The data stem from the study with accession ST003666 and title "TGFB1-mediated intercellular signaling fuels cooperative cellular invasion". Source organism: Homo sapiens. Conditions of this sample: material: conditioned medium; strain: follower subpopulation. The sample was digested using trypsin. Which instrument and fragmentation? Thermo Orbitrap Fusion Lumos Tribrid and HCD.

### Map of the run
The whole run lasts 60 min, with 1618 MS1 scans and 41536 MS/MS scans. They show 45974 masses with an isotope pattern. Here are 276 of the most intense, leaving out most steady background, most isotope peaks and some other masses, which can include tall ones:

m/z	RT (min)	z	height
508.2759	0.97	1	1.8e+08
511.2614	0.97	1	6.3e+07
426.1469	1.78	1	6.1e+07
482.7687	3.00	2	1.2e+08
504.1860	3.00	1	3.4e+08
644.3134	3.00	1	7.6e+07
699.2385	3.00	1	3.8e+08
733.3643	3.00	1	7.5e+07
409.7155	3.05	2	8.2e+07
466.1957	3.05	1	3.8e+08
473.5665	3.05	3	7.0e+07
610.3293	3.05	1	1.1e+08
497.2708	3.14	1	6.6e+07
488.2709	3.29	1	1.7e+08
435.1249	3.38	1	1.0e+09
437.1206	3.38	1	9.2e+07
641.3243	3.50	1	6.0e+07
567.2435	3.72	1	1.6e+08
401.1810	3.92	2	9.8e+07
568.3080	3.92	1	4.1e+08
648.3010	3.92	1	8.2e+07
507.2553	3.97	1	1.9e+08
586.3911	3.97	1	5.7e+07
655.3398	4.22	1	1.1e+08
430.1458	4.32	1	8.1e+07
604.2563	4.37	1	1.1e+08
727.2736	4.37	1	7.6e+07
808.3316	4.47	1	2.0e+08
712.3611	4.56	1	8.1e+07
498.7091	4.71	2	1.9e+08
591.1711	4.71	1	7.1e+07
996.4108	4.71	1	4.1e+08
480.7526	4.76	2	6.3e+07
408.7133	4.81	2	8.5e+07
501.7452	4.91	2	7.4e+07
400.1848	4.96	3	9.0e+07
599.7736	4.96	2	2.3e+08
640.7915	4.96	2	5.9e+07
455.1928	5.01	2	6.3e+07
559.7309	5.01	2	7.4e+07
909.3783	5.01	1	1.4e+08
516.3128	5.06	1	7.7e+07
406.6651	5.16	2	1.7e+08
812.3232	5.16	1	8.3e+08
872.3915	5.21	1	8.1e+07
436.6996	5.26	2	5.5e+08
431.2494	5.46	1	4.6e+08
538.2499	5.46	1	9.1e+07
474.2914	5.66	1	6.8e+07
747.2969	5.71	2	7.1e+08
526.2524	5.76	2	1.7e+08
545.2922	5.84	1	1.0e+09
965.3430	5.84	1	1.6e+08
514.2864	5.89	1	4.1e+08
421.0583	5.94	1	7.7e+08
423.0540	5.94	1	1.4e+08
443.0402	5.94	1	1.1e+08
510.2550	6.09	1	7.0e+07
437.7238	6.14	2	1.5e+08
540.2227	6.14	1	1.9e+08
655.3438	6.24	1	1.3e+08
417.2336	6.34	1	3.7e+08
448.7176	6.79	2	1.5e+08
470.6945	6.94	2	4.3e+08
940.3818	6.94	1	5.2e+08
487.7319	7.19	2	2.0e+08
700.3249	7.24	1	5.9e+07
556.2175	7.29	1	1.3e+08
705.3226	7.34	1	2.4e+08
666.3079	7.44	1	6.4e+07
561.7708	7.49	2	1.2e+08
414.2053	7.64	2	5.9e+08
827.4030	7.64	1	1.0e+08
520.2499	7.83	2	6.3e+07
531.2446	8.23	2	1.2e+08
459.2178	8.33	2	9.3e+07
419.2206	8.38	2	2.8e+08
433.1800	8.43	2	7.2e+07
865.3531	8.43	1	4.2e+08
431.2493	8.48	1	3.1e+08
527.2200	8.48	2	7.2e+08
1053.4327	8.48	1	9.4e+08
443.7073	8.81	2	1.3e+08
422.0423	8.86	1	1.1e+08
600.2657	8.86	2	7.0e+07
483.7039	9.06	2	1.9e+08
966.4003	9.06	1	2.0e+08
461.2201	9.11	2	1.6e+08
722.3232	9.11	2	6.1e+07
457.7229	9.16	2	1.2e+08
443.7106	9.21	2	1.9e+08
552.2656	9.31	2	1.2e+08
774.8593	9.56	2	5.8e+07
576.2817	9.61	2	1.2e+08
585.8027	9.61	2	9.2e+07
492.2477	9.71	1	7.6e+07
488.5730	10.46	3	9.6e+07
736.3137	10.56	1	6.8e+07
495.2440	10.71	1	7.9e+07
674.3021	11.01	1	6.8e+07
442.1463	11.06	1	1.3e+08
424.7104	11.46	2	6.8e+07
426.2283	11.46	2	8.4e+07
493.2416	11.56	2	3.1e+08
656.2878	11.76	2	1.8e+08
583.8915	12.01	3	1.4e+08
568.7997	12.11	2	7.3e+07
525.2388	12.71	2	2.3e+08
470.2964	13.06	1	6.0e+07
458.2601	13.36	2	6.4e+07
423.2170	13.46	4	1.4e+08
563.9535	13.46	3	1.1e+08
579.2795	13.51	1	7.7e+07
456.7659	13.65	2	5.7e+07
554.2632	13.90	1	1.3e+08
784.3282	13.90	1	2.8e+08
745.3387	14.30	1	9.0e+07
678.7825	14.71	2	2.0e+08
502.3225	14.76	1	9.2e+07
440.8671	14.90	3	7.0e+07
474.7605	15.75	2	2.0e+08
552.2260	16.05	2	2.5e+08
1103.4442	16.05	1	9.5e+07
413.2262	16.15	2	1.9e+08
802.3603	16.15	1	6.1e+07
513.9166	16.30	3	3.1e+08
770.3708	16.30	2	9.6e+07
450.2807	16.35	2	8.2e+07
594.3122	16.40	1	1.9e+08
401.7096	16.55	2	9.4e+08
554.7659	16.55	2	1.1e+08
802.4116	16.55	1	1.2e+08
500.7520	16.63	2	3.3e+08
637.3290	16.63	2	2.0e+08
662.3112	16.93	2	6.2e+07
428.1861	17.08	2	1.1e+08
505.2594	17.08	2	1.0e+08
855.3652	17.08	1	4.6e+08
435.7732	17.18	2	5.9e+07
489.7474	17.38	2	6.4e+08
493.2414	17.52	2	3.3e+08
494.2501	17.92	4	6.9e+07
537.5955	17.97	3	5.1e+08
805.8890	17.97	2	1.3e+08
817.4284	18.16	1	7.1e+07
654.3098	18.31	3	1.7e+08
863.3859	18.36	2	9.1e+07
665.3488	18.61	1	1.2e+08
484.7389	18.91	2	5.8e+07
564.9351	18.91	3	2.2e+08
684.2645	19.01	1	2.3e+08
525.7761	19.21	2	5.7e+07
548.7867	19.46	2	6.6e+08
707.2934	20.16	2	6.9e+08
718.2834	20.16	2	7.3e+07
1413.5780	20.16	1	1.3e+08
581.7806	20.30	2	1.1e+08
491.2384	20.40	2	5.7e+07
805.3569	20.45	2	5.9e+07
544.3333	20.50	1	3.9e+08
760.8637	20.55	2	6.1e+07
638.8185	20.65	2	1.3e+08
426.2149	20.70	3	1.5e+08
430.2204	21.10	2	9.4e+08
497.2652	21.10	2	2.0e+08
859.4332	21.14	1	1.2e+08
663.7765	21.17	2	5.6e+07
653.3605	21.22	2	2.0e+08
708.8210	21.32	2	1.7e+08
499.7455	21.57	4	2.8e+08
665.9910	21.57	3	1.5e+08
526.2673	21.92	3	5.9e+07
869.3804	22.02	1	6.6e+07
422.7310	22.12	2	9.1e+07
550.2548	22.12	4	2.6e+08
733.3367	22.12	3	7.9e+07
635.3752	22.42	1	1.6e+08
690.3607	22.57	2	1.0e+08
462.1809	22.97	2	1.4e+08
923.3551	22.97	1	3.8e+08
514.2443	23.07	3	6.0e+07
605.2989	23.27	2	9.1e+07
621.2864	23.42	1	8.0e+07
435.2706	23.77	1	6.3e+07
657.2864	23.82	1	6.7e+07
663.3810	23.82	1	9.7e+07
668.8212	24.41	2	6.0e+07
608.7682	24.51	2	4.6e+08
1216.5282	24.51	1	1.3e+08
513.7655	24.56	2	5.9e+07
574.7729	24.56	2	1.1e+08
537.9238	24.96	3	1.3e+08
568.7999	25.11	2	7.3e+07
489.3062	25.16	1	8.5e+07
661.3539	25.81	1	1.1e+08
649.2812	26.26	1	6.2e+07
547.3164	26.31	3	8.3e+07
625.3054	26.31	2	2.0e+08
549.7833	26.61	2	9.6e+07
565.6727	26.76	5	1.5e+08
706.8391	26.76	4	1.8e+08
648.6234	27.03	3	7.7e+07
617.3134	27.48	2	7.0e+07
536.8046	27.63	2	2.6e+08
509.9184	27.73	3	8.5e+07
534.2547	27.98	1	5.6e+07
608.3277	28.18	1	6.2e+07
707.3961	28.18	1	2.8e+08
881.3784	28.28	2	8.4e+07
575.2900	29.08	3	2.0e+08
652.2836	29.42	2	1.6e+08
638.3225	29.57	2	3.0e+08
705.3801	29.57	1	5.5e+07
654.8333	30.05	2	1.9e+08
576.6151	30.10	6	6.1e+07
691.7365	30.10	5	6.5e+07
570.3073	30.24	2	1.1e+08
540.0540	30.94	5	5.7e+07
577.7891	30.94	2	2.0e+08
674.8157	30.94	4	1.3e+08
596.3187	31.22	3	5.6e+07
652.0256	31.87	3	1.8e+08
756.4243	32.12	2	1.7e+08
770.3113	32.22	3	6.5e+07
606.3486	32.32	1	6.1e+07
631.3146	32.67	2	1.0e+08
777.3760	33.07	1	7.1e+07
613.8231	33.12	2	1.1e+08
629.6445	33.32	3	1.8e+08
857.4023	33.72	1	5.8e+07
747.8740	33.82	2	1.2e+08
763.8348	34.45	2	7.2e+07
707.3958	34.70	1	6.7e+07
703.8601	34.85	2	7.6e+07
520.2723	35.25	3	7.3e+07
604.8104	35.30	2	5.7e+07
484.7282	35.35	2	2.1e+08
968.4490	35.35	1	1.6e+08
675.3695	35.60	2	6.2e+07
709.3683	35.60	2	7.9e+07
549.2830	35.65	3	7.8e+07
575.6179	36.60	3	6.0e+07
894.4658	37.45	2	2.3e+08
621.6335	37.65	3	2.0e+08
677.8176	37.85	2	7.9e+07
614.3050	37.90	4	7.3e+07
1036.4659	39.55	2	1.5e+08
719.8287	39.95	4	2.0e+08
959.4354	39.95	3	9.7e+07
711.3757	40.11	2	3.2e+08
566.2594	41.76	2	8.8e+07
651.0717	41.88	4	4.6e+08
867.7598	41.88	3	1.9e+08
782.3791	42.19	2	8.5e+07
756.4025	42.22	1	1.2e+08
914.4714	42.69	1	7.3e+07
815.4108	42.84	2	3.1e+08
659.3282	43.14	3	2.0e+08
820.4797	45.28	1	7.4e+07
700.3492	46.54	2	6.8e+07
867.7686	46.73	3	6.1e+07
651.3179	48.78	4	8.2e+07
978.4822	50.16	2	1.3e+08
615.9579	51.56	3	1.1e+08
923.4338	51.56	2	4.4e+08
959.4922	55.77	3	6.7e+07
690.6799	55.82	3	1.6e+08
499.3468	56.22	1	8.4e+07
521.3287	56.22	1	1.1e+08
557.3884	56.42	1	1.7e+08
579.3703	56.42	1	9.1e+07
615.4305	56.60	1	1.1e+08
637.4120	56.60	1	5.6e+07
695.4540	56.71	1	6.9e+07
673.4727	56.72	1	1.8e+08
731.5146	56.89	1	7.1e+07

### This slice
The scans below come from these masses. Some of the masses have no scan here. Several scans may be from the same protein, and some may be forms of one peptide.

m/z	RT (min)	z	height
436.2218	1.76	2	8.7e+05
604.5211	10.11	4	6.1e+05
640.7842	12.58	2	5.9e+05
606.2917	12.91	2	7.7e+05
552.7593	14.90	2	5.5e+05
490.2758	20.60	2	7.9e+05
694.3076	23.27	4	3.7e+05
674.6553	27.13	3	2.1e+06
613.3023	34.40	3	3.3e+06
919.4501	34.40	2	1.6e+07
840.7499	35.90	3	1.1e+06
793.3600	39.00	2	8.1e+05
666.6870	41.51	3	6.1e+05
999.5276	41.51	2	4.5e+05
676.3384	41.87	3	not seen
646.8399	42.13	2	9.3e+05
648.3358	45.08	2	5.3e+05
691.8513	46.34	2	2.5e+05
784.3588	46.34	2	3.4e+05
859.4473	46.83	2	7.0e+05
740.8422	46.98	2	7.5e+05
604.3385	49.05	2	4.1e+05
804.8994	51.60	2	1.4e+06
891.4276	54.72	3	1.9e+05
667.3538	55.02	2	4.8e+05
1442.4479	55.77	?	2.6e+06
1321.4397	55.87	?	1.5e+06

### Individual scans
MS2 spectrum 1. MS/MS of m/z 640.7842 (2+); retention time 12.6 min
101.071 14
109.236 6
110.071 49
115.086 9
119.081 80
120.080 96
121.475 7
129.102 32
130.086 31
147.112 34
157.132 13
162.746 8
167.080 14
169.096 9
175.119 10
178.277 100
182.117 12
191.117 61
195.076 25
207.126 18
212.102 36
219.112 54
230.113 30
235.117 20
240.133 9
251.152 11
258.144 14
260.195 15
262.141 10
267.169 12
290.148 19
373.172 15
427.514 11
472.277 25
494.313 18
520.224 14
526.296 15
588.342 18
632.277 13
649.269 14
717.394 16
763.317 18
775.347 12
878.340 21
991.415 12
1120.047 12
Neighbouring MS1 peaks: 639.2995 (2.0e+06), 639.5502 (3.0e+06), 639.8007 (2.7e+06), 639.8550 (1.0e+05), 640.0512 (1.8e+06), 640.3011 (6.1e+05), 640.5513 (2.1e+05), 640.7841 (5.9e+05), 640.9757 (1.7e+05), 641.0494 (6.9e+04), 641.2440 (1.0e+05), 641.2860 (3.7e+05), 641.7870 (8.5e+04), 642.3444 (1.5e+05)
ID: FAALDNEEEDK
Est. probability: 0.99
Could also be: none
What each peak is:
120.08  imm(F)
129.10  y1-H2O
130.09  y1-NH3
147.11  y1
191.12  a2
219.11  b2
262.14  y2
290.15  b3
373.17  y3-H2O
520.22  y4
632.28  parent-NH3++
649.27  y5
763.32  y6
878.34  y7
991.42  y8

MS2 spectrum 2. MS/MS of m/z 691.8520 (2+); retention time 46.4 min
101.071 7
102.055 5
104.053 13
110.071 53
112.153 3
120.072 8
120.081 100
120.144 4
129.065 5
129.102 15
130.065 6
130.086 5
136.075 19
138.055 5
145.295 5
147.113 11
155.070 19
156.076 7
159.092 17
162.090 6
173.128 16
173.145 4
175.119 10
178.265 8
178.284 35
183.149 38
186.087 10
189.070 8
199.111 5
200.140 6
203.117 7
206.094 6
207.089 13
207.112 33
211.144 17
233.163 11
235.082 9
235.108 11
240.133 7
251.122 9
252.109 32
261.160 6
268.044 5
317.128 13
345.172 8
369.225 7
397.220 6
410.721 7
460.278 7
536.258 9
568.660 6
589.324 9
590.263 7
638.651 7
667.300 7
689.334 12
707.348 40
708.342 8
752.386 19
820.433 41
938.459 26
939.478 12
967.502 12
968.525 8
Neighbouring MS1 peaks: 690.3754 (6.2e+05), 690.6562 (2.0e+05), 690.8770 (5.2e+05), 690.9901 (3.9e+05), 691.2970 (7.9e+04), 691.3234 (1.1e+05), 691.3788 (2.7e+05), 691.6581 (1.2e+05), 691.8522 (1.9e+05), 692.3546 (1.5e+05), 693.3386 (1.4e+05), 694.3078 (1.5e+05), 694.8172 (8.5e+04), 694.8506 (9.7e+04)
ID: SFPLWYEEALK
Est. probability: 0.99
Could also be: none
What each peak is:
102.06  imm(E)
120.08  imm(F)
129.10  y1-H2O
130.09  y1-NH3
136.08  imm(Y)
147.11  y1
159.09  imm(W)
207.11  a2
235.11  b2
460.28  y4
589.32  y5
689.33  internal-PLWYE
752.39  y6
938.46  y7

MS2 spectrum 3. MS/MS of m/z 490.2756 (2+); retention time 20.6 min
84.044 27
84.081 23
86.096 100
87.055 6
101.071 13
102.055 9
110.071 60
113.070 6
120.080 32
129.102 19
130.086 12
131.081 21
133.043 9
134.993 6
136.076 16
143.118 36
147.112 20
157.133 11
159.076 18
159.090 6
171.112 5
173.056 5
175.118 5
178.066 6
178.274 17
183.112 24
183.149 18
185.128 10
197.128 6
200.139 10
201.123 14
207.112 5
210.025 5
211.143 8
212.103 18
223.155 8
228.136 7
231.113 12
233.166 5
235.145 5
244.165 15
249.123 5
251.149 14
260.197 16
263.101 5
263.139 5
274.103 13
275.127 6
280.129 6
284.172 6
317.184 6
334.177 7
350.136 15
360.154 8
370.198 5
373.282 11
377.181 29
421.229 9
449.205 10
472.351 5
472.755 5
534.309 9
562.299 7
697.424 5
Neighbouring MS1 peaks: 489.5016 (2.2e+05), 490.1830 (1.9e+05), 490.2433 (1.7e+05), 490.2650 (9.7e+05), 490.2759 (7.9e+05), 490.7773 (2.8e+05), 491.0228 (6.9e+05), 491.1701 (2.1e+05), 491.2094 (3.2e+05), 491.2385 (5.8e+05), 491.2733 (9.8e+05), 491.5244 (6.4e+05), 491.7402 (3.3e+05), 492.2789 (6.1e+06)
ID: TGDAYVILK
Est. probability: 0.85
Could also be: anything else, 0.15
What each peak is:
84.08  imm(K-NH3)
86.10  imm(L/I)
129.10  y1-H2O
130.09  y1-NH3
131.08  a2
136.08  imm(Y)
147.11  y1
159.08  b2
260.20  y2
274.10  b3
334.18  internal-AYV
350.14  internal-DAY
373.28  y3
449.21  internal-DAYV
472.35  y4

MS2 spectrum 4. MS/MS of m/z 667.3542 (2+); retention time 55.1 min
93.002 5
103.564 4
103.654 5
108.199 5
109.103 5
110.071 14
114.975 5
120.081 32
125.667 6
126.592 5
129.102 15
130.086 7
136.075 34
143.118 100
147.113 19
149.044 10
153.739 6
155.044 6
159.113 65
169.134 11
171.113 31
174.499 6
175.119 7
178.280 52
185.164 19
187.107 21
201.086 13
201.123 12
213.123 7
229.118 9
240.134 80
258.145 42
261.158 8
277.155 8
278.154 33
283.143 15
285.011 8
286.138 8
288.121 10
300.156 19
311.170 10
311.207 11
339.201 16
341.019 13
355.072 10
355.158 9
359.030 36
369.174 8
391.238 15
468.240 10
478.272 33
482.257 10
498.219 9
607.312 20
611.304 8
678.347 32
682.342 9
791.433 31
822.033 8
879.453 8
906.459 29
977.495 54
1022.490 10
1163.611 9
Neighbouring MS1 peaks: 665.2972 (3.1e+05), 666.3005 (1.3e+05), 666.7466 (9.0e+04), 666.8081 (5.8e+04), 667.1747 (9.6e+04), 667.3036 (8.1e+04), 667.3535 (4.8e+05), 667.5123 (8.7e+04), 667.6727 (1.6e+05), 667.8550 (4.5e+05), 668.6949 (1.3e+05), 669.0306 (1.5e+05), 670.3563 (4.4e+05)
ID: GLSVADLAESIMK
Est. probability: 0.99
Could also be: none
What each peak is:
129.10  y1-H2O
130.09  y1-NH3
143.12  a2
147.11  y1
159.11  internal-SV-CO
171.11  b2
187.11  internal-SV
201.09  internal-AE
201.12  internal-LS
229.12  internal-DL
240.13  b3-H2O
258.15  b3
278.15  y2
286.14  internal-VAD
288.12  internal-AES
300.16  internal-ADL
339.20  b4-H2O
391.24  y3
478.27  y4
607.31  y5
678.35  y6
791.43  y7
906.46  y8
977.50  y9

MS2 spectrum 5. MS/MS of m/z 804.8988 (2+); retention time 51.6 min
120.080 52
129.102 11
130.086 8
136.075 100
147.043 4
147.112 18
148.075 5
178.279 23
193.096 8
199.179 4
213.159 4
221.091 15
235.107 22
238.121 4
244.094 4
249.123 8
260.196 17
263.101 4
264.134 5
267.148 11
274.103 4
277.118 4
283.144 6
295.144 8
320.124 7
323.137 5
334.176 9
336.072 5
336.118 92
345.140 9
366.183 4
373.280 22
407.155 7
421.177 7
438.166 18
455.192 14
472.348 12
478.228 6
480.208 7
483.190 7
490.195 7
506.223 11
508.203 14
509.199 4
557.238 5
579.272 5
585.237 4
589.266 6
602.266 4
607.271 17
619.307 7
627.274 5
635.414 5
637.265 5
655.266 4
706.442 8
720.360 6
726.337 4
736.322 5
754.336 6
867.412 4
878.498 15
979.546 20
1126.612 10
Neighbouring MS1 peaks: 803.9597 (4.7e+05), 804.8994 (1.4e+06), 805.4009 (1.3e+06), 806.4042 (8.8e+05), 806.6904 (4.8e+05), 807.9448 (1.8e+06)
Compared with scan 3, this peptide measures about 629.25 Da heavier. Shared peaks include that scan's y1, y2, y3 and y4.
ID: YGDFFTGDAYVILK
Est. probability: 0.99
Could also be: none
What each peak is:
120.08  imm(F)
129.10  y1-H2O
130.09  y1-NH3
136.08  imm(Y)
147.11  y1
193.10  a2
213.16  internal-VI
221.09  b2
235.11  internal-AY
244.09  internal-GDA
249.12  internal-FT
260.20  y2
263.10  internal-DF
267.15  internal-FF-CO
274.10  internal-TGD
295.14  internal-FF
320.12  internal-GDF
334.18  internal-AYV
336.12  b3
345.14  internal-TGDA
373.28  y3
407.16  internal-GDAY
455.19  a4
472.35  y4
483.19  b4
635.41  y5
706.44  y6
878.50  y8
979.55  y9
1126.61  y10

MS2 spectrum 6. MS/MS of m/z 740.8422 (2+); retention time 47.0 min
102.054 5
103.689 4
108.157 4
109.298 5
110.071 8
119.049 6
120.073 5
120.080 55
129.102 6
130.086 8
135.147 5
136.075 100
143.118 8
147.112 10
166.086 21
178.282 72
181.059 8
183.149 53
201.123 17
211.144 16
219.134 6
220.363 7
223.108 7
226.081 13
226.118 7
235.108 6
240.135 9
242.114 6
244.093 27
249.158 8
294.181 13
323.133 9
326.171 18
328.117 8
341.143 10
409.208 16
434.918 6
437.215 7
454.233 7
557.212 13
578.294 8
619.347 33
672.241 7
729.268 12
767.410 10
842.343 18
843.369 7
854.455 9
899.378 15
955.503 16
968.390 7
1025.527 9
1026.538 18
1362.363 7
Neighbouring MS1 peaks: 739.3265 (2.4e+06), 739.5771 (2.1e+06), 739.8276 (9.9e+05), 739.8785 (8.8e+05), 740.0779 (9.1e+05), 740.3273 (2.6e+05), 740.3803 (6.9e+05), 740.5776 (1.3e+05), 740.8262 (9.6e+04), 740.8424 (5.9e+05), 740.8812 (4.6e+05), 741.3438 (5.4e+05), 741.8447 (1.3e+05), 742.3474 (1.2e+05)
ID: DPDQTDGLGLSYLS
Est. probability: 0.99
Could also be: none
What each peak is:
136.08  imm(Y)
201.12  y2-H2O
219.13  y2
328.12  b3
341.14  internal-PDQ
557.21  b5
672.24  b6
729.27  b7
842.34  b8
899.38  b9
1025.53  y10

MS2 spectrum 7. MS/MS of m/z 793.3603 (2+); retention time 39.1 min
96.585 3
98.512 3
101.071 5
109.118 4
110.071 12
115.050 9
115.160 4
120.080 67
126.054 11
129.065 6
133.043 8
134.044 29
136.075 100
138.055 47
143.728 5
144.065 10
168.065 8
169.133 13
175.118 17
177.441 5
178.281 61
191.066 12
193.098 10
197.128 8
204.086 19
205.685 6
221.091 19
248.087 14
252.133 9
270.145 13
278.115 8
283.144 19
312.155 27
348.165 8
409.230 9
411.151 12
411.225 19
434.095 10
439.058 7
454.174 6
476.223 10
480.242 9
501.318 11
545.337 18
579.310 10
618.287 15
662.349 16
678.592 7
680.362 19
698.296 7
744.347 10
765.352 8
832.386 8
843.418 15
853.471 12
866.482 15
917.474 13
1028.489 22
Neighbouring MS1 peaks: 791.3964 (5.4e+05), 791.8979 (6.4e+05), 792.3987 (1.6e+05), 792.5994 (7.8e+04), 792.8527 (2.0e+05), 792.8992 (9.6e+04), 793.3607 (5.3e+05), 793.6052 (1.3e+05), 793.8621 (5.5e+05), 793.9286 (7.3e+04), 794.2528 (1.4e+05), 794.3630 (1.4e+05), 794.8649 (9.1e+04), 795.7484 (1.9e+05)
ID: VPVDPATYGQFYGGD
Est. probability: 0.99
Could also be: none
What each peak is:
101.07  imm(Q)
115.05  internal-GG
120.08  imm(F)
134.04  y1
136.08  imm(Y)
169.13  a2
191.07  y2
193.10  internal-YG-CO
197.13  b2
221.09  internal-YG
248.09  y3
252.13  internal-PAT-H2O
270.15  internal-PAT
278.12  internal-YGG
312.16  internal-PVD
411.15  y4
411.23  b4
480.24  internal-PVDPA
579.31  b6
618.29  internal-PATYGQ
662.35  b7-H2O
680.36  b7
843.42  b8
1028.49  b10

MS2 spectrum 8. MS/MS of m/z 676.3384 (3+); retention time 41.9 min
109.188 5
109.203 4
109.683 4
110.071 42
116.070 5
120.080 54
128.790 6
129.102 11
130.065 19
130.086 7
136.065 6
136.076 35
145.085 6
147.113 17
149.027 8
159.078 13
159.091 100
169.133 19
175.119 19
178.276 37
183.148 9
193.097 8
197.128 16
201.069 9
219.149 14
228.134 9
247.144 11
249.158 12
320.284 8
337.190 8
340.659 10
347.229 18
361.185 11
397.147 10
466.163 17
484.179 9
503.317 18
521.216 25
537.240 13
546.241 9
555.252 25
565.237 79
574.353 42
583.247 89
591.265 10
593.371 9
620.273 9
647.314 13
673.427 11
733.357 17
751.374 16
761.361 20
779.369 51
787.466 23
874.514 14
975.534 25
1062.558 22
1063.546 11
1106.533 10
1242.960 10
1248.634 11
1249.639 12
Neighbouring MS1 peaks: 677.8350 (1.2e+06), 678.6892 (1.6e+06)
ID: HGDSSVPVWSGMNVAGVSLK
Est. probability: 0.99
Could also be: none
What each peak is:
110.07  imm(H)
129.10  y1-H2O
130.09  y1-NH3
147.11  y1
159.09  imm(W)
169.13  internal-VP-CO
197.13  internal-VP
228.13  internal-VAG
340.66  b7++
347.23  y3
397.15  b4
466.16  b5-H2O
484.18  b5
503.32  y5
546.24  b11-H2O++
555.25  b11++
565.24  b6-H2O
574.35  y6
583.25  b6
673.43  y7
751.37  a8
761.36  b8-H2O
779.37  b8
787.47  y8
975.53  y10
1062.56  y11
1248.63  y12
1249.64  y12 iso1

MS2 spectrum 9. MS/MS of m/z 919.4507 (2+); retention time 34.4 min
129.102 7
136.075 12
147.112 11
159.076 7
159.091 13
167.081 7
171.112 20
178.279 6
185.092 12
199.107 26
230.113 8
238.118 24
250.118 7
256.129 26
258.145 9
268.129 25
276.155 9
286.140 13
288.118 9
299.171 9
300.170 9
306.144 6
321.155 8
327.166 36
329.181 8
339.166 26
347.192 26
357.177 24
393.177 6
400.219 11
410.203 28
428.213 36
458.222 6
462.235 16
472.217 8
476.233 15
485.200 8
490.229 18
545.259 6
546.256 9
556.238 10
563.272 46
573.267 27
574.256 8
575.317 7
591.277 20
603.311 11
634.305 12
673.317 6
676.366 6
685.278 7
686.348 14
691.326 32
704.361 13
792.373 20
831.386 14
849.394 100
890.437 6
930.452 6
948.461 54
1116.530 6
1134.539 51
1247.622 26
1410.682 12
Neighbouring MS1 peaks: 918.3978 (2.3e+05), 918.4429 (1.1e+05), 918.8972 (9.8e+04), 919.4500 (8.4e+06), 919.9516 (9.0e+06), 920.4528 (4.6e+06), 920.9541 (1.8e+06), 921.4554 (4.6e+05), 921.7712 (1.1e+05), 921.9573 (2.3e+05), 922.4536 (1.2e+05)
ID: TPSAAYLWVGTGASEAEK
Est. probability: 0.99
Could also be: none
What each peak is:
129.10  y1-H2O
136.08  imm(Y)
147.11  y1
159.08  internal-SA
159.09  imm(W)
167.08  internal-PS-H2O
171.11  a2
185.09  internal-PS
199.11  b2
230.11  internal-SAA
238.12  internal-PSA-H2O
256.13  internal-PSA
258.15  a3
268.13  b3-H2O
276.16  y2
286.14  b3
288.12  internal-ASE
300.17  internal-LW
306.14  internal-AAY
327.17  internal-PSAA
329.18  y3-H2O
339.17  b4-H2O
347.19  y3
357.18  b4
393.18  internal-SAAY
400.22  a5
410.20  b5-H2O
428.21  b5
458.22  y4-H2O
476.23  y4
490.23  internal-PSAAY
545.26  y5-H2O
563.27  y5
573.27  b6-H2O
591.28  b6
603.31  internal-PSAAYL
634.31  y6
673.32  y7-H2O
676.37  a7
686.35  b7-H2O
691.33  y7
704.36  b7
792.37  y8
831.39  y9-H2O
849.39  y9
890.44  b8
930.45  y10-H2O
948.46  y10
1116.53  y11-H2O
1134.54  y11
1247.62  y12
1410.68  y13

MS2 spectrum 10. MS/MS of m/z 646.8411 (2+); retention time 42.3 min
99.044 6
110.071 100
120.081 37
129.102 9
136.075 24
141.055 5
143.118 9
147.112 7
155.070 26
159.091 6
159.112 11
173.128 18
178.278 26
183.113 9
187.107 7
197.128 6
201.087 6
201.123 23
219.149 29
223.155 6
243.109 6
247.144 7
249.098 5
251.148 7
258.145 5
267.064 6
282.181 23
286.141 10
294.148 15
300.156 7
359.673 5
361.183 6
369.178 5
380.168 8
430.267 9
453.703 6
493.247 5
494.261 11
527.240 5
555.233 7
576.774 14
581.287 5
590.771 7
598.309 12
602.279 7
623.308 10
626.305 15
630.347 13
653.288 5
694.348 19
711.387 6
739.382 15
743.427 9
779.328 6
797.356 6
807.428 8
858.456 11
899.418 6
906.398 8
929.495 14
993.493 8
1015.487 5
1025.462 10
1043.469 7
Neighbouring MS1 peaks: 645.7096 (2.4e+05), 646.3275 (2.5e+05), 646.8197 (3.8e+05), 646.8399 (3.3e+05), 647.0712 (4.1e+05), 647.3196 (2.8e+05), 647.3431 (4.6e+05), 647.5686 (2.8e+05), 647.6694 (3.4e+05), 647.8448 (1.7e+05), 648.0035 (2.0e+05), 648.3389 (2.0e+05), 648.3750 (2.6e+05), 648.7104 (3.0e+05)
ID: LSVADLAESIM[Oxidation]K
Est. probability: 0.99
Could also be: none
What each peak is:
129.10  y1-H2O
147.11  y1
173.13  a2
183.11  b2-H2O
201.12  b2
258.15  internal-SVA
282.18  b3-H2O
286.14  internal-VAD
294.15  y2
300.16  internal-ADL
430.27  y4-CH4SO
494.26  y4
581.29  y11-H2O++
623.31  y5
630.35  y6-CH4SO
694.35  y6
743.43  y7-CH4SO
807.43  y7
858.46  y8-CH4SO
929.50  y9-CH4SO
993.49  y9

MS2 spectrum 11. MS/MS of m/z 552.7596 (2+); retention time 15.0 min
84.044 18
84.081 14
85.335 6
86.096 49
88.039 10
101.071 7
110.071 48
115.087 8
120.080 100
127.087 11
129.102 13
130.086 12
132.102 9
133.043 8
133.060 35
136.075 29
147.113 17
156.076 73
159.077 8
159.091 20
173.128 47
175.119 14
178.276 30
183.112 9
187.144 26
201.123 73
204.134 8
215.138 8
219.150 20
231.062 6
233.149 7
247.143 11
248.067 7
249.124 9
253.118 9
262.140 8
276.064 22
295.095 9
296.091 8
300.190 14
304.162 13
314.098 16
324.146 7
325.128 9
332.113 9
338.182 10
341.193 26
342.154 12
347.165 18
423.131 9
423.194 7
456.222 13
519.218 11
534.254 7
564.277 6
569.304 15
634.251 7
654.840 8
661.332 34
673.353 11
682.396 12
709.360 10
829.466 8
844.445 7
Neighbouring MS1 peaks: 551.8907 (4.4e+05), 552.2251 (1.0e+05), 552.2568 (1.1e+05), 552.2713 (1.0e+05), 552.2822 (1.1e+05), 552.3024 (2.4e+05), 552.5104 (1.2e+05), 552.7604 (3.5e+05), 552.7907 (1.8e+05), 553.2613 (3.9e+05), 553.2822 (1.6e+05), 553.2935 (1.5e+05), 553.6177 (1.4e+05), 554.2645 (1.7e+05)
ID: DC[Carbamidomethyl]FILDHGK
Est. probability: 0.95
Could also be: none
What each peak is:
84.08  imm(K-NH3)
86.10  imm(L/I)
88.04  a1
110.07  imm(H)
120.08  imm(F)
129.10  y1-H2O
130.09  y1-NH3
133.04  imm(C(cam))
147.11  y1
204.13  y2
248.07  a2
276.06  b2
341.19  y3
423.13  b3
456.22  y4
569.30  y5

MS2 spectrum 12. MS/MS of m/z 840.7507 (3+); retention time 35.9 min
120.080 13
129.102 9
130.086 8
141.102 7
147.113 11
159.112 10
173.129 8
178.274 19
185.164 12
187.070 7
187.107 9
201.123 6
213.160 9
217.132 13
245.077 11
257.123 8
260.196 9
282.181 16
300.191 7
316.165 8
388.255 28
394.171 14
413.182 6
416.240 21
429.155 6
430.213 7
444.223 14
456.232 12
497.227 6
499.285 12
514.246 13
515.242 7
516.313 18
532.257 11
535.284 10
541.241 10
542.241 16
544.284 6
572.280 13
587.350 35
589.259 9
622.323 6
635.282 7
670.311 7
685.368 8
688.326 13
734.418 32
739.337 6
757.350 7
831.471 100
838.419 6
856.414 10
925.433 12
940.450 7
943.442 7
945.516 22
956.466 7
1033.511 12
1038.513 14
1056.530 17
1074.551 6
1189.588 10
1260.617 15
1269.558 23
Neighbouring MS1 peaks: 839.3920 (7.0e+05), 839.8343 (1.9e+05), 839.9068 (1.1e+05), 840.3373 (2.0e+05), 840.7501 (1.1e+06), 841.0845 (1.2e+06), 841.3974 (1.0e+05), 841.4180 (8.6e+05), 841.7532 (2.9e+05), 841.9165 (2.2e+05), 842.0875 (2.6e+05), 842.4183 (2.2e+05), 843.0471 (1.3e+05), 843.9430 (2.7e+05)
ID: VSNGAGTM[Carbamidomethyl]SVSLVADENPFAQGALK
Est. probability: 0.20
Could also be: [Carbamidomethyl]-VSNGAGTMSVSLVADENPFAQGALK, 0.10; anything else, 0.70
Too few site-determining ions to place the modification firmly.
What each peak is (first sequence):
120.08  imm(F)
129.10  y1-H2O
130.09  y1-NH3
147.11  y1
159.11  a2
173.13  internal-SL-CO
185.16  internal-LV-CO
187.07  internal-AD
187.11  b2
201.12  internal-SL
213.16  internal-LV
245.08  internal-DE
257.12  internal-AQG
260.20  y2
282.18  internal-VSL-H2O
300.19  internal-VSL
316.17  internal-PFA
388.26  y4
416.24  y8++
444.22  internal-PFAQ
499.29  y5-NH3
516.31  y5
572.28  internal-PFAQGA
587.35  y6
734.42  y7
831.47  y8
945.52  y9
1074.55  y10
1189.59  y11
1260.62  b13

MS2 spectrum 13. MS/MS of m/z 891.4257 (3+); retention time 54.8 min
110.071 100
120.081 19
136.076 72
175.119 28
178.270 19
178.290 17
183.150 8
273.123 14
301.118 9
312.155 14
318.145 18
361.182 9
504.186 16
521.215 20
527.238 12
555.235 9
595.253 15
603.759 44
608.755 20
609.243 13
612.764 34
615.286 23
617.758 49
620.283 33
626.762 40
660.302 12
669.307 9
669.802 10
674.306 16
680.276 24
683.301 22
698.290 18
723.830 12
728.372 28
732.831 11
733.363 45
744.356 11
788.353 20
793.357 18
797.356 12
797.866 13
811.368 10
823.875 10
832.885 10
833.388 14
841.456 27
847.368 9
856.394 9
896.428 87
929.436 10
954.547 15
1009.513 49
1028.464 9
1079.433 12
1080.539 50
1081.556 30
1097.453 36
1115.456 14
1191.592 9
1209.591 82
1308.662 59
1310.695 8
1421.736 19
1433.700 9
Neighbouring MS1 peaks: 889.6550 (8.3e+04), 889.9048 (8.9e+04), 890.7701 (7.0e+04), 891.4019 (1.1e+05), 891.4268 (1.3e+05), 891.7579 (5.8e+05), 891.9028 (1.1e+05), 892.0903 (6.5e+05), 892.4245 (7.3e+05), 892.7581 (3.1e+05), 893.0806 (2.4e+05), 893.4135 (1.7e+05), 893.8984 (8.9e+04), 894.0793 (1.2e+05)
ID: PVDPATYGQFYGGDSYIILYNYR
Est. probability: 0.90
Could also be: none
What each peak is:
120.08  imm(F)
136.08  imm(Y)
175.12  y1
312.16  b3
615.29  y4
728.37  y5
744.36  b7
841.46  y6
929.44  b9
954.55  y7
1433.70  y12

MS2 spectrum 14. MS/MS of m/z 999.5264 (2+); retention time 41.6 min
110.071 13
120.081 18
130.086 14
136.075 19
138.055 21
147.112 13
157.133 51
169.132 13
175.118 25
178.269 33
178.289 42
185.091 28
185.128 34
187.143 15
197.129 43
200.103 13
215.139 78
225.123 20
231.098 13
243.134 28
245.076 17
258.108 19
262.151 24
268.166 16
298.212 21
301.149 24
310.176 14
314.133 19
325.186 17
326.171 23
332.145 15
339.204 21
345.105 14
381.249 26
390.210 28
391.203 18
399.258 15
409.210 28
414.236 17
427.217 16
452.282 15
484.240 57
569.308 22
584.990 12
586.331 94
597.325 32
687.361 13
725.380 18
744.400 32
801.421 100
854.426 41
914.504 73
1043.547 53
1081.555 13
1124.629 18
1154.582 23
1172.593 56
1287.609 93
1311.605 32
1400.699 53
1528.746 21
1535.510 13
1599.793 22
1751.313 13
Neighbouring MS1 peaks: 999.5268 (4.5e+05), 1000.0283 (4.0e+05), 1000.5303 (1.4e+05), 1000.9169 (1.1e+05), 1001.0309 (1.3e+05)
ID: AILTAQLDEELGGTPVQSR
Est. probability: 0.99
Could also be: none
What each peak is:
157.13  a2
169.13  internal-PV-CO
175.12  y1
185.13  b2
187.14  internal-LT-CO
197.13  internal-PV
200.10  internal-AQ
215.14  internal-LT
225.12  internal-EL-H2O
243.13  internal-EL
245.08  internal-DE
262.15  y2
298.21  b3
301.15  internal-TAQ
325.19  internal-PVQ
381.25  b4-H2O
390.21  y3
399.26  b4
414.24  internal-LTAQ
452.28  b5-H2O
569.31  y5-NH3
586.33  y5
744.40  y7
801.42  y8
914.50  y9
1043.55  y10
1154.58  y11-H2O
1172.59  y11
1287.61  y12
1400.70  y13
1528.75  y14
1599.79  y15

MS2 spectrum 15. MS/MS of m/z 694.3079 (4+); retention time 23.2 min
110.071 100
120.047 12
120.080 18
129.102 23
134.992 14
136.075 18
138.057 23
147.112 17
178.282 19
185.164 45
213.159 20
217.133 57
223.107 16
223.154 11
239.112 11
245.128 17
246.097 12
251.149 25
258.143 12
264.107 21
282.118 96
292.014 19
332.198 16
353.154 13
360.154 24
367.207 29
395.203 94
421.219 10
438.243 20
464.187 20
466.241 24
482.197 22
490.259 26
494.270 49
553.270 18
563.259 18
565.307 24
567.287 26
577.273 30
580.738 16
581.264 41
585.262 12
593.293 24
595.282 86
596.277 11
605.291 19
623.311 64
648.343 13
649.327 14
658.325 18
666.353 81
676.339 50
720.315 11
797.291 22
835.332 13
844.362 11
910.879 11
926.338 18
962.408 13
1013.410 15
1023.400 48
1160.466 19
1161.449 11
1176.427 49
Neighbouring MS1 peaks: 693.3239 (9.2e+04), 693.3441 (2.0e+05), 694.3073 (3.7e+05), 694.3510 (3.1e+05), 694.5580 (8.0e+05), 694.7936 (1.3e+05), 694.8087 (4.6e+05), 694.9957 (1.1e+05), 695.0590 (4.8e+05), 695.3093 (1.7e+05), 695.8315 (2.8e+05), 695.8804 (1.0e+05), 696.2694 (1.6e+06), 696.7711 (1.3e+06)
ID: PFDAATLHTSTAMAAQHGMDDDGTGQK
Est. probability: 0.90
Could also be: none
What each peak is:
110.07  imm(H)
120.08  imm(F)
129.10  y1-H2O
147.11  y1
217.13  a2
245.13  b2
258.14  y2-NH3
332.20  y3
360.15  b3
490.26  y5
580.74  y11++
585.26  b6-H2O
605.29  y6
720.32  y7
835.33  y8
910.88  y18++
1023.40  y10
1160.47  y11

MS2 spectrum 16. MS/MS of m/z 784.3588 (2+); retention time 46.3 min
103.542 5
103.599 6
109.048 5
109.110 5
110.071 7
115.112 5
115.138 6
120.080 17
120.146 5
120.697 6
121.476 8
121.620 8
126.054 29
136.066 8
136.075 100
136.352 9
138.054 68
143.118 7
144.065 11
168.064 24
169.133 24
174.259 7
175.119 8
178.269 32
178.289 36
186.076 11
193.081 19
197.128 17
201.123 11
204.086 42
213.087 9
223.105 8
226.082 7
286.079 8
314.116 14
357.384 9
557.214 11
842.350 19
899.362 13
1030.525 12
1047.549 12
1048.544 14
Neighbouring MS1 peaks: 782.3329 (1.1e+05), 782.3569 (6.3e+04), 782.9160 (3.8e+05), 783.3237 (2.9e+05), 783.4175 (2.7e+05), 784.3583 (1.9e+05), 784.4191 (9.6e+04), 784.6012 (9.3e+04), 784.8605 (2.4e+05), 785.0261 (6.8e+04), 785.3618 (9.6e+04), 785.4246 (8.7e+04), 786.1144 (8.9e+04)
Relative to scan 6, the neutral mass is about 87.03 Da heavier. Recurring here: that scan's b5, b8 and b9.
ID: DPDQTDGLGLSYLSS
Est. probability: 0.75
Could also be: anything else, 0.25
What each peak is:
136.08  imm(Y)
193.08  y2
213.09  b2
557.21  b5
842.35  b8
899.36  b9

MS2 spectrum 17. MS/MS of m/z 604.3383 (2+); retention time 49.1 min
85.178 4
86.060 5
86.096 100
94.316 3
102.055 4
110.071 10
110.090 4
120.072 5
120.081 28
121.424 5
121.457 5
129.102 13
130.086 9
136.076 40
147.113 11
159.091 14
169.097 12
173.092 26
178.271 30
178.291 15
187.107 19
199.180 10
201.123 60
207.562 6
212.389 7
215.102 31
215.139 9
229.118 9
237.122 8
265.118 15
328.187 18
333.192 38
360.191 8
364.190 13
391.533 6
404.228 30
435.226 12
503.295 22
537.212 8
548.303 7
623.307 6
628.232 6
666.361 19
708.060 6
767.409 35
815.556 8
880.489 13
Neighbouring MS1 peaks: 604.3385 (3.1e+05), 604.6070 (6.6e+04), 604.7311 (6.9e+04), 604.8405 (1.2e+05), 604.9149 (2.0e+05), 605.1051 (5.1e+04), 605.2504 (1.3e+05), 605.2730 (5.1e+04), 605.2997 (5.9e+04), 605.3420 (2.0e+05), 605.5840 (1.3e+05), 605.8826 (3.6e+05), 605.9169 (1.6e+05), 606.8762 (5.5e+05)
ID: VDILTYVAWK
Est. probability: 0.99
Could also be: none
What each peak is:
86.10  imm(L/I)
129.10  y1-H2O
130.09  y1-NH3
136.08  imm(Y)
147.11  y1
159.09  imm(W)
187.11  a2
201.12  internal-DI-CO
215.10  b2
215.14  internal-LT
229.12  internal-DI
237.12  internal-TY-CO
265.12  internal-TY
328.19  b3
333.19  y2
404.23  y3
435.23  internal-TYVA
503.30  y4
666.36  y5
767.41  y6
880.49  y7

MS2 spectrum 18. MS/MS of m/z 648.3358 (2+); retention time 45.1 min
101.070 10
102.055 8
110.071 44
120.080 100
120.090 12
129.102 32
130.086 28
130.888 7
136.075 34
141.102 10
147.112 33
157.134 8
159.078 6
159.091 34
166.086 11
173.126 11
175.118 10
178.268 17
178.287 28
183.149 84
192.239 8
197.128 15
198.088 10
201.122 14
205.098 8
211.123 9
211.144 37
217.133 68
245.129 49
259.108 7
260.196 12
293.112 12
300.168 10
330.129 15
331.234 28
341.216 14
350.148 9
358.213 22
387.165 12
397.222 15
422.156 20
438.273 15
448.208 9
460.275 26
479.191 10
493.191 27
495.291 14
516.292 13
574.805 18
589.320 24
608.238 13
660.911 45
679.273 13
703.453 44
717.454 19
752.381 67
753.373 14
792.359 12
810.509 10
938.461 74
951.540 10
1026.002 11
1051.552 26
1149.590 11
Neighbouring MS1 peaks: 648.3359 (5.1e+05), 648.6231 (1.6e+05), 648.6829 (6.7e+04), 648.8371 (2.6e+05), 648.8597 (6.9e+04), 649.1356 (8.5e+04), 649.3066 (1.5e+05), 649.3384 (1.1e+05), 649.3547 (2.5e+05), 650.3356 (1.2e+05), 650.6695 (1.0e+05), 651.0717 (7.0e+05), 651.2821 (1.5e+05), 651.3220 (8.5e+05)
Against scan 2, this peptide measures about 87.03 Da lighter. The peaks in common include that scan's y1, y4, y5, y6 and y7.
ID: FPLWYEEALK
Est. probability: 0.99
Could also be: none
What each peak is:
102.06  imm(E)
120.08  imm(F)
129.10  y1-H2O
130.09  y1-NH3
136.08  imm(Y)
147.11  y1
159.09  imm(W)
183.15  internal-PL-CO
211.14  internal-PL
217.13  a2
245.13  b2
260.20  y2
293.11  internal-YE
300.17  internal-LW
330.13  internal-EEA
331.23  y3
350.15  internal-WY
358.21  b3
397.22  internal-PLW
422.16  internal-YEE
460.28  y4
479.19  internal-WYE
493.19  internal-YEEA
574.81  y9++
589.32  y5
608.24  internal-WYEE
752.38  y6
938.46  y7
1051.55  y8

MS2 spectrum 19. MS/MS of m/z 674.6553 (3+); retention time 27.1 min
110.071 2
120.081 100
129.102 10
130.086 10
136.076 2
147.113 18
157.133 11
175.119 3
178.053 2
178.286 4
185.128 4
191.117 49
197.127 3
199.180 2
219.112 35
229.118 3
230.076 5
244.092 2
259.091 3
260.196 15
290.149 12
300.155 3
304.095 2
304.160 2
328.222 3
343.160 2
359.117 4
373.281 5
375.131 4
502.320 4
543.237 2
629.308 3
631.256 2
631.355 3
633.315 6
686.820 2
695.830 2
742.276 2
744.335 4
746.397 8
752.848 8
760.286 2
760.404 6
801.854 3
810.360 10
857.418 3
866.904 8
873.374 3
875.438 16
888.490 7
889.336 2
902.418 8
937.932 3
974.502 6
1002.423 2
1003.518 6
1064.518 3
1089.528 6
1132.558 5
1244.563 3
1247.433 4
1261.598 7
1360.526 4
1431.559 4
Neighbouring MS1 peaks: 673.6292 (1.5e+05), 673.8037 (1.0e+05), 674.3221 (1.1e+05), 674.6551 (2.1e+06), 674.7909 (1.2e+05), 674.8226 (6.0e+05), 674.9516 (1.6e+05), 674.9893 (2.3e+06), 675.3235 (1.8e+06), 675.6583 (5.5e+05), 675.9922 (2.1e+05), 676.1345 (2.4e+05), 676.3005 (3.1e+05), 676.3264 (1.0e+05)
Against scan 1, this peptide measures about 741.39 Da heavier. Shared peaks include scan 1's b2, b3 and y1. Shifted by that mass: scan 1's y2 to 1003.52 (y8 here), y4 to 1261.60 (y10 here).
ID: FAALDNEEEDKEEEIIK
Est. probability: 0.99
Could also be: none
What each peak is:
120.08  imm(F)
129.10  y1-H2O
130.09  y1-NH3
147.11  y1
157.13  internal-AL-CO
185.13  internal-AL
191.12  a2
219.11  b2
229.12  internal-LD
230.08  internal-DN
244.09  internal-NE
259.09  internal-EE
260.20  y2
290.15  b3
300.16  internal-ALD
343.16  internal-LDN
359.12  internal-DNE
373.28  y3
502.32  y4
631.36  y5
686.82  y11-H2O++
695.83  y11++
744.34  y12-NH3++
752.85  y12++
760.40  y6
801.85  y13-NH3++
810.36  y13++
866.90  y14++
873.37  b8-NH3
888.49  y7
902.42  y15++
937.93  y16++
1002.42  b9-NH3
1003.52  y8
1132.56  y9
1244.56  b11-H2O
1261.60  y10

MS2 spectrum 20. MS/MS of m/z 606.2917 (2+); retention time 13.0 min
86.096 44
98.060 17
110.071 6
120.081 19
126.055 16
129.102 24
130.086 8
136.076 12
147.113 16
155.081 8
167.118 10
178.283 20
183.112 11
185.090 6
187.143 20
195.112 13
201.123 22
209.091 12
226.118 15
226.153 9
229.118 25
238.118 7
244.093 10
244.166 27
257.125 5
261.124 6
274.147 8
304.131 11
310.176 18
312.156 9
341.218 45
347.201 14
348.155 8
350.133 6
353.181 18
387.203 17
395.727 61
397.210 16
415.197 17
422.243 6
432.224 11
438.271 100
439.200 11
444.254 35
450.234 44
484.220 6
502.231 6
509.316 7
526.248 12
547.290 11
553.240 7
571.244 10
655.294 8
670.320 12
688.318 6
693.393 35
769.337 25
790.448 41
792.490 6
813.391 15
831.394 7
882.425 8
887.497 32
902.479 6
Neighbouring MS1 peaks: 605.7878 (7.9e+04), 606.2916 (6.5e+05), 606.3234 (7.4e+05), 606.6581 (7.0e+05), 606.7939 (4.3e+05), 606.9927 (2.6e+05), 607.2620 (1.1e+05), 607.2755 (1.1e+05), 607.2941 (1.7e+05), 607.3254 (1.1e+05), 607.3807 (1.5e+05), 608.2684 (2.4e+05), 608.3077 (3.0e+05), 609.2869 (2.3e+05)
ID: LDTLNEESYK
Est. probability: 0.99
Could also be: none
What each peak is:
86.10  imm(L/I)
129.10  y1-H2O
130.09  y1-NH3
136.08  imm(Y)
147.11  y1
201.12  a2
229.12  b2
310.18  y2
312.16  b3-H2O
397.21  y3
526.25  y4
655.29  y5
769.34  y6
882.43  y7

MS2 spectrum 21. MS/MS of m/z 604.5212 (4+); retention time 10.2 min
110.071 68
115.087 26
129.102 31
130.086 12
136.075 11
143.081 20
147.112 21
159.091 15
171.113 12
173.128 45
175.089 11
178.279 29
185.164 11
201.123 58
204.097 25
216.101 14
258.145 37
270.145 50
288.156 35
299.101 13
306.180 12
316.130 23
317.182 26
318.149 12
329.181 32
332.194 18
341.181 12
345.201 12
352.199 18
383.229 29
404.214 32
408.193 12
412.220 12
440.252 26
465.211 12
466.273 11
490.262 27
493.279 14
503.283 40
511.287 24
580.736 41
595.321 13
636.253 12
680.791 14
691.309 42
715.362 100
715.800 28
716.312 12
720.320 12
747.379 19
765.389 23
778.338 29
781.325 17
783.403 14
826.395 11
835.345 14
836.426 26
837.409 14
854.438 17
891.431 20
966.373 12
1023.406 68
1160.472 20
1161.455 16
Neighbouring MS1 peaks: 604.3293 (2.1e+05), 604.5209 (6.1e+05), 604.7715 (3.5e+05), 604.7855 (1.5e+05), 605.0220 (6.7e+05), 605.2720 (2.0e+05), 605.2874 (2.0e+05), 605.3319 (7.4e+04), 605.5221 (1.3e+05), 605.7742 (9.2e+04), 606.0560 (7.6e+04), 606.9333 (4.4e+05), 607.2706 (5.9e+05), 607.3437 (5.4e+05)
Relative to scan 15, this peptide measures about 359.15 Da lighter. The peaks in common include that scan's y1, y3, y5, y7, y8, y10, y11 and y11++.
ID: AATLHTSTAMAAQHGMDDDGTGQK
Est. probability: 0.99
Could also be: none
What each peak is:
110.07  imm(H)
115.09  a2
129.10  y1-H2O
130.09  y1-NH3
143.08  b2
147.11  y1
258.15  y2-NH3
332.19  y3
352.20  internal-TLH
490.26  y5
580.74  y11++
595.32  b6
636.25  y12-NH3++
715.80  y14++
720.32  y7
765.39  b8-H2O
781.33  y15++
783.40  b8
835.35  y8
836.43  b9-H2O
854.44  b9
966.37  y9
1023.41  y10
1160.47  y11

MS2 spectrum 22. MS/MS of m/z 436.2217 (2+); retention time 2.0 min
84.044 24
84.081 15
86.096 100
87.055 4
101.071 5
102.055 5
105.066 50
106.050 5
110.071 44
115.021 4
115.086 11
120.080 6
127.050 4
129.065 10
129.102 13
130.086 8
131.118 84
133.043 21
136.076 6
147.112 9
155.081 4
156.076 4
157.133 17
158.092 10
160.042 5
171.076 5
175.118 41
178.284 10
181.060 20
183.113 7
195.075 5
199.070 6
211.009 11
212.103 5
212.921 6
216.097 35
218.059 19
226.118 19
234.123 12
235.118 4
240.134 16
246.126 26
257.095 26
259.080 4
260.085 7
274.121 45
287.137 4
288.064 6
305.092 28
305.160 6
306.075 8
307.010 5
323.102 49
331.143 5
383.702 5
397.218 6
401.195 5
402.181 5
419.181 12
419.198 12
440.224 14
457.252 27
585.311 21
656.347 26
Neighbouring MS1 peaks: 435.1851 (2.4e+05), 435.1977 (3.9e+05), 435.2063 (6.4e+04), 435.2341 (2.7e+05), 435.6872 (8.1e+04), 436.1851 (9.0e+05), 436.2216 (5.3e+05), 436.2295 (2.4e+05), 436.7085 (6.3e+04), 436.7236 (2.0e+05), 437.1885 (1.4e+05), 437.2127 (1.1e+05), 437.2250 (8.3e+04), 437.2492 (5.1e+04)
ID: SQAGAPQGR
Est. probability: 0.95
Could also be: none
What each peak is:
84.04  imm(Q-NH3)
101.07  imm(Q)
158.09  y1-NH3
175.12  y1
199.07  b2-NH3
216.10  b2
287.14  b3
440.22  y4-NH3
457.25  y4
585.31  y6
656.35  y7

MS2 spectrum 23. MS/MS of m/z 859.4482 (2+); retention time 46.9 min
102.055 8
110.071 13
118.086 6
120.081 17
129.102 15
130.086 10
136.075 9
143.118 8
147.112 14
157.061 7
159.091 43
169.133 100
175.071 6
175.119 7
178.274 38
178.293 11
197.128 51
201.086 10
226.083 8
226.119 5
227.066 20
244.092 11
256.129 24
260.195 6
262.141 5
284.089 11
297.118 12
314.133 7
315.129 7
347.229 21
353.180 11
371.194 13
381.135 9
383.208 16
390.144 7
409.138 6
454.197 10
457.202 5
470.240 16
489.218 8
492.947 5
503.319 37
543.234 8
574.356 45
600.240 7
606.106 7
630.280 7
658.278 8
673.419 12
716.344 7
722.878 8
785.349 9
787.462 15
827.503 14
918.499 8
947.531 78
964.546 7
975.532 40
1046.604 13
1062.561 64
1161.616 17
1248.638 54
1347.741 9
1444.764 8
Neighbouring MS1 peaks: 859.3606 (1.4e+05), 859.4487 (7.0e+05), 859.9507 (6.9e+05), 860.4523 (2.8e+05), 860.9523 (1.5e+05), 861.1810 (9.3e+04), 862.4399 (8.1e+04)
Against scan 8, the neutral mass is about 309.11 Da lighter. Recurring here: that scan's y3, y5, y6, y7, y8, y10, y11 and y12. Moved by the same mass: scan 8's b5 to 175.07 (b2 here).
ID: SSVPVWSGMNVAGVSLK
Est. probability: 0.99
Could also be: none
What each peak is:
129.10  y1-H2O
130.09  y1-NH3
147.11  y1
157.06  b2-H2O
159.09  imm(W)
169.13  internal-VP-CO
175.07  b2
197.13  internal-VP
256.13  b3-H2O
260.20  y2
347.23  y3
353.18  b4-H2O
371.19  b4
383.21  internal-PVW
390.14  internal-SGMN
470.24  internal-PVWS
503.32  y5
574.36  y6
673.42  y7
722.88  y14++
787.46  y8
918.50  y9
975.53  y10
1062.56  y11
1248.64  y12
1444.76  y14

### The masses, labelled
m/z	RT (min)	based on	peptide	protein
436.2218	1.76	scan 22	SQAGAPQGR	GSN
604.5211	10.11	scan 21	AATLHTSTAMAAQHGMDDDGTGQK	GSN
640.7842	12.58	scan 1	FAALDNEEEDK	ABCF1
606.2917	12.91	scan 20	LDTLNEESYK	YWHAB
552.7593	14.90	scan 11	DC[Carbamidomethyl]FILDHGK	GSN
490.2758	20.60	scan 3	TGDAYVILK	GSN
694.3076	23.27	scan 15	PFDAATLHTSTAMAAQHGMDDDGTGQK	GSN
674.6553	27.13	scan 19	FAALDNEEEDKEEEIIK	ABCF1
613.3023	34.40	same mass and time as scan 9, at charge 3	TPSAAYLWVGTGASEAEK	GSN
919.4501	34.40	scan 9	TPSAAYLWVGTGASEAEK	GSN
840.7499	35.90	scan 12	VSNGAGTM[Carbamidomethyl]SVSLVADENPFAQGALK (only a guess)	GSN, if the peptide is right
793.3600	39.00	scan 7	VPVDPATYGQFYGGD	GSN
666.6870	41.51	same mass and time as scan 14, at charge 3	AILTAQLDEELGGTPVQSR	GSN
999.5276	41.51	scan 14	AILTAQLDEELGGTPVQSR	GSN
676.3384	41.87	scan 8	HGDSSVPVWSGMNVAGVSLK	LDHA
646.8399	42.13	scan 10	LSVADLAESIM[Oxidation]K	LDHA
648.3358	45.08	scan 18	FPLWYEEALK	MAGEA10
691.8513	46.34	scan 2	SFPLWYEEALK	MAGEA10
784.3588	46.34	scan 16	DPDQTDGLGLSYLSS (uncertain)	GSN, if the peptide is right
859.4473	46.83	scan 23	SSVPVWSGMNVAGVSLK	LDHA
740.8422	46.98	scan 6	DPDQTDGLGLSYLS	GSN
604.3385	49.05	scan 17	VDILTYVAWK	LDHA (or a close relative)
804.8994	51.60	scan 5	YGDFFTGDAYVILK	GSN
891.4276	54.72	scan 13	PVDPATYGQFYGGDSYIILYNYR	GSN
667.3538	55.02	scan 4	GLSVADLAESIMK	LDHA
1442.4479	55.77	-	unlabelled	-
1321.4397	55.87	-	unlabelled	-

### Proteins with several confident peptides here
- Scans 1 and 19: 2 peptides of ATP-binding cassette sub-family F member 1 (ABCF1, Q8NE71). These scans cover residues 193-209 of its 845 residues.
- Scans 2 and 18: 2 peptides of Melanoma-associated antigen 10 (MAGEA10, P43363). These scans cover residues 325-335 of its 369 residues.
- Scans 3, 5, 6, 7, 9, 11, 13, 14, 15, 21 and 22: 11 peptides of Gelsolin (GSN, P06396). These scans cover residues 35-43, 86-99, 330-338, 398-411, 421-447, 458-481, 507-525 and 598-615 of its 782 residues. Scans 12 and 16 may belong here too.
- Scans 4, 8, 10, 17 and 23: 5 peptides of L-lactate dehydrogenase A chain (LDHA, P00338). These scans cover residues 140-149, 193-212 and 253-265 of its 332 residues. 1 of the peptides could also come from a close relative.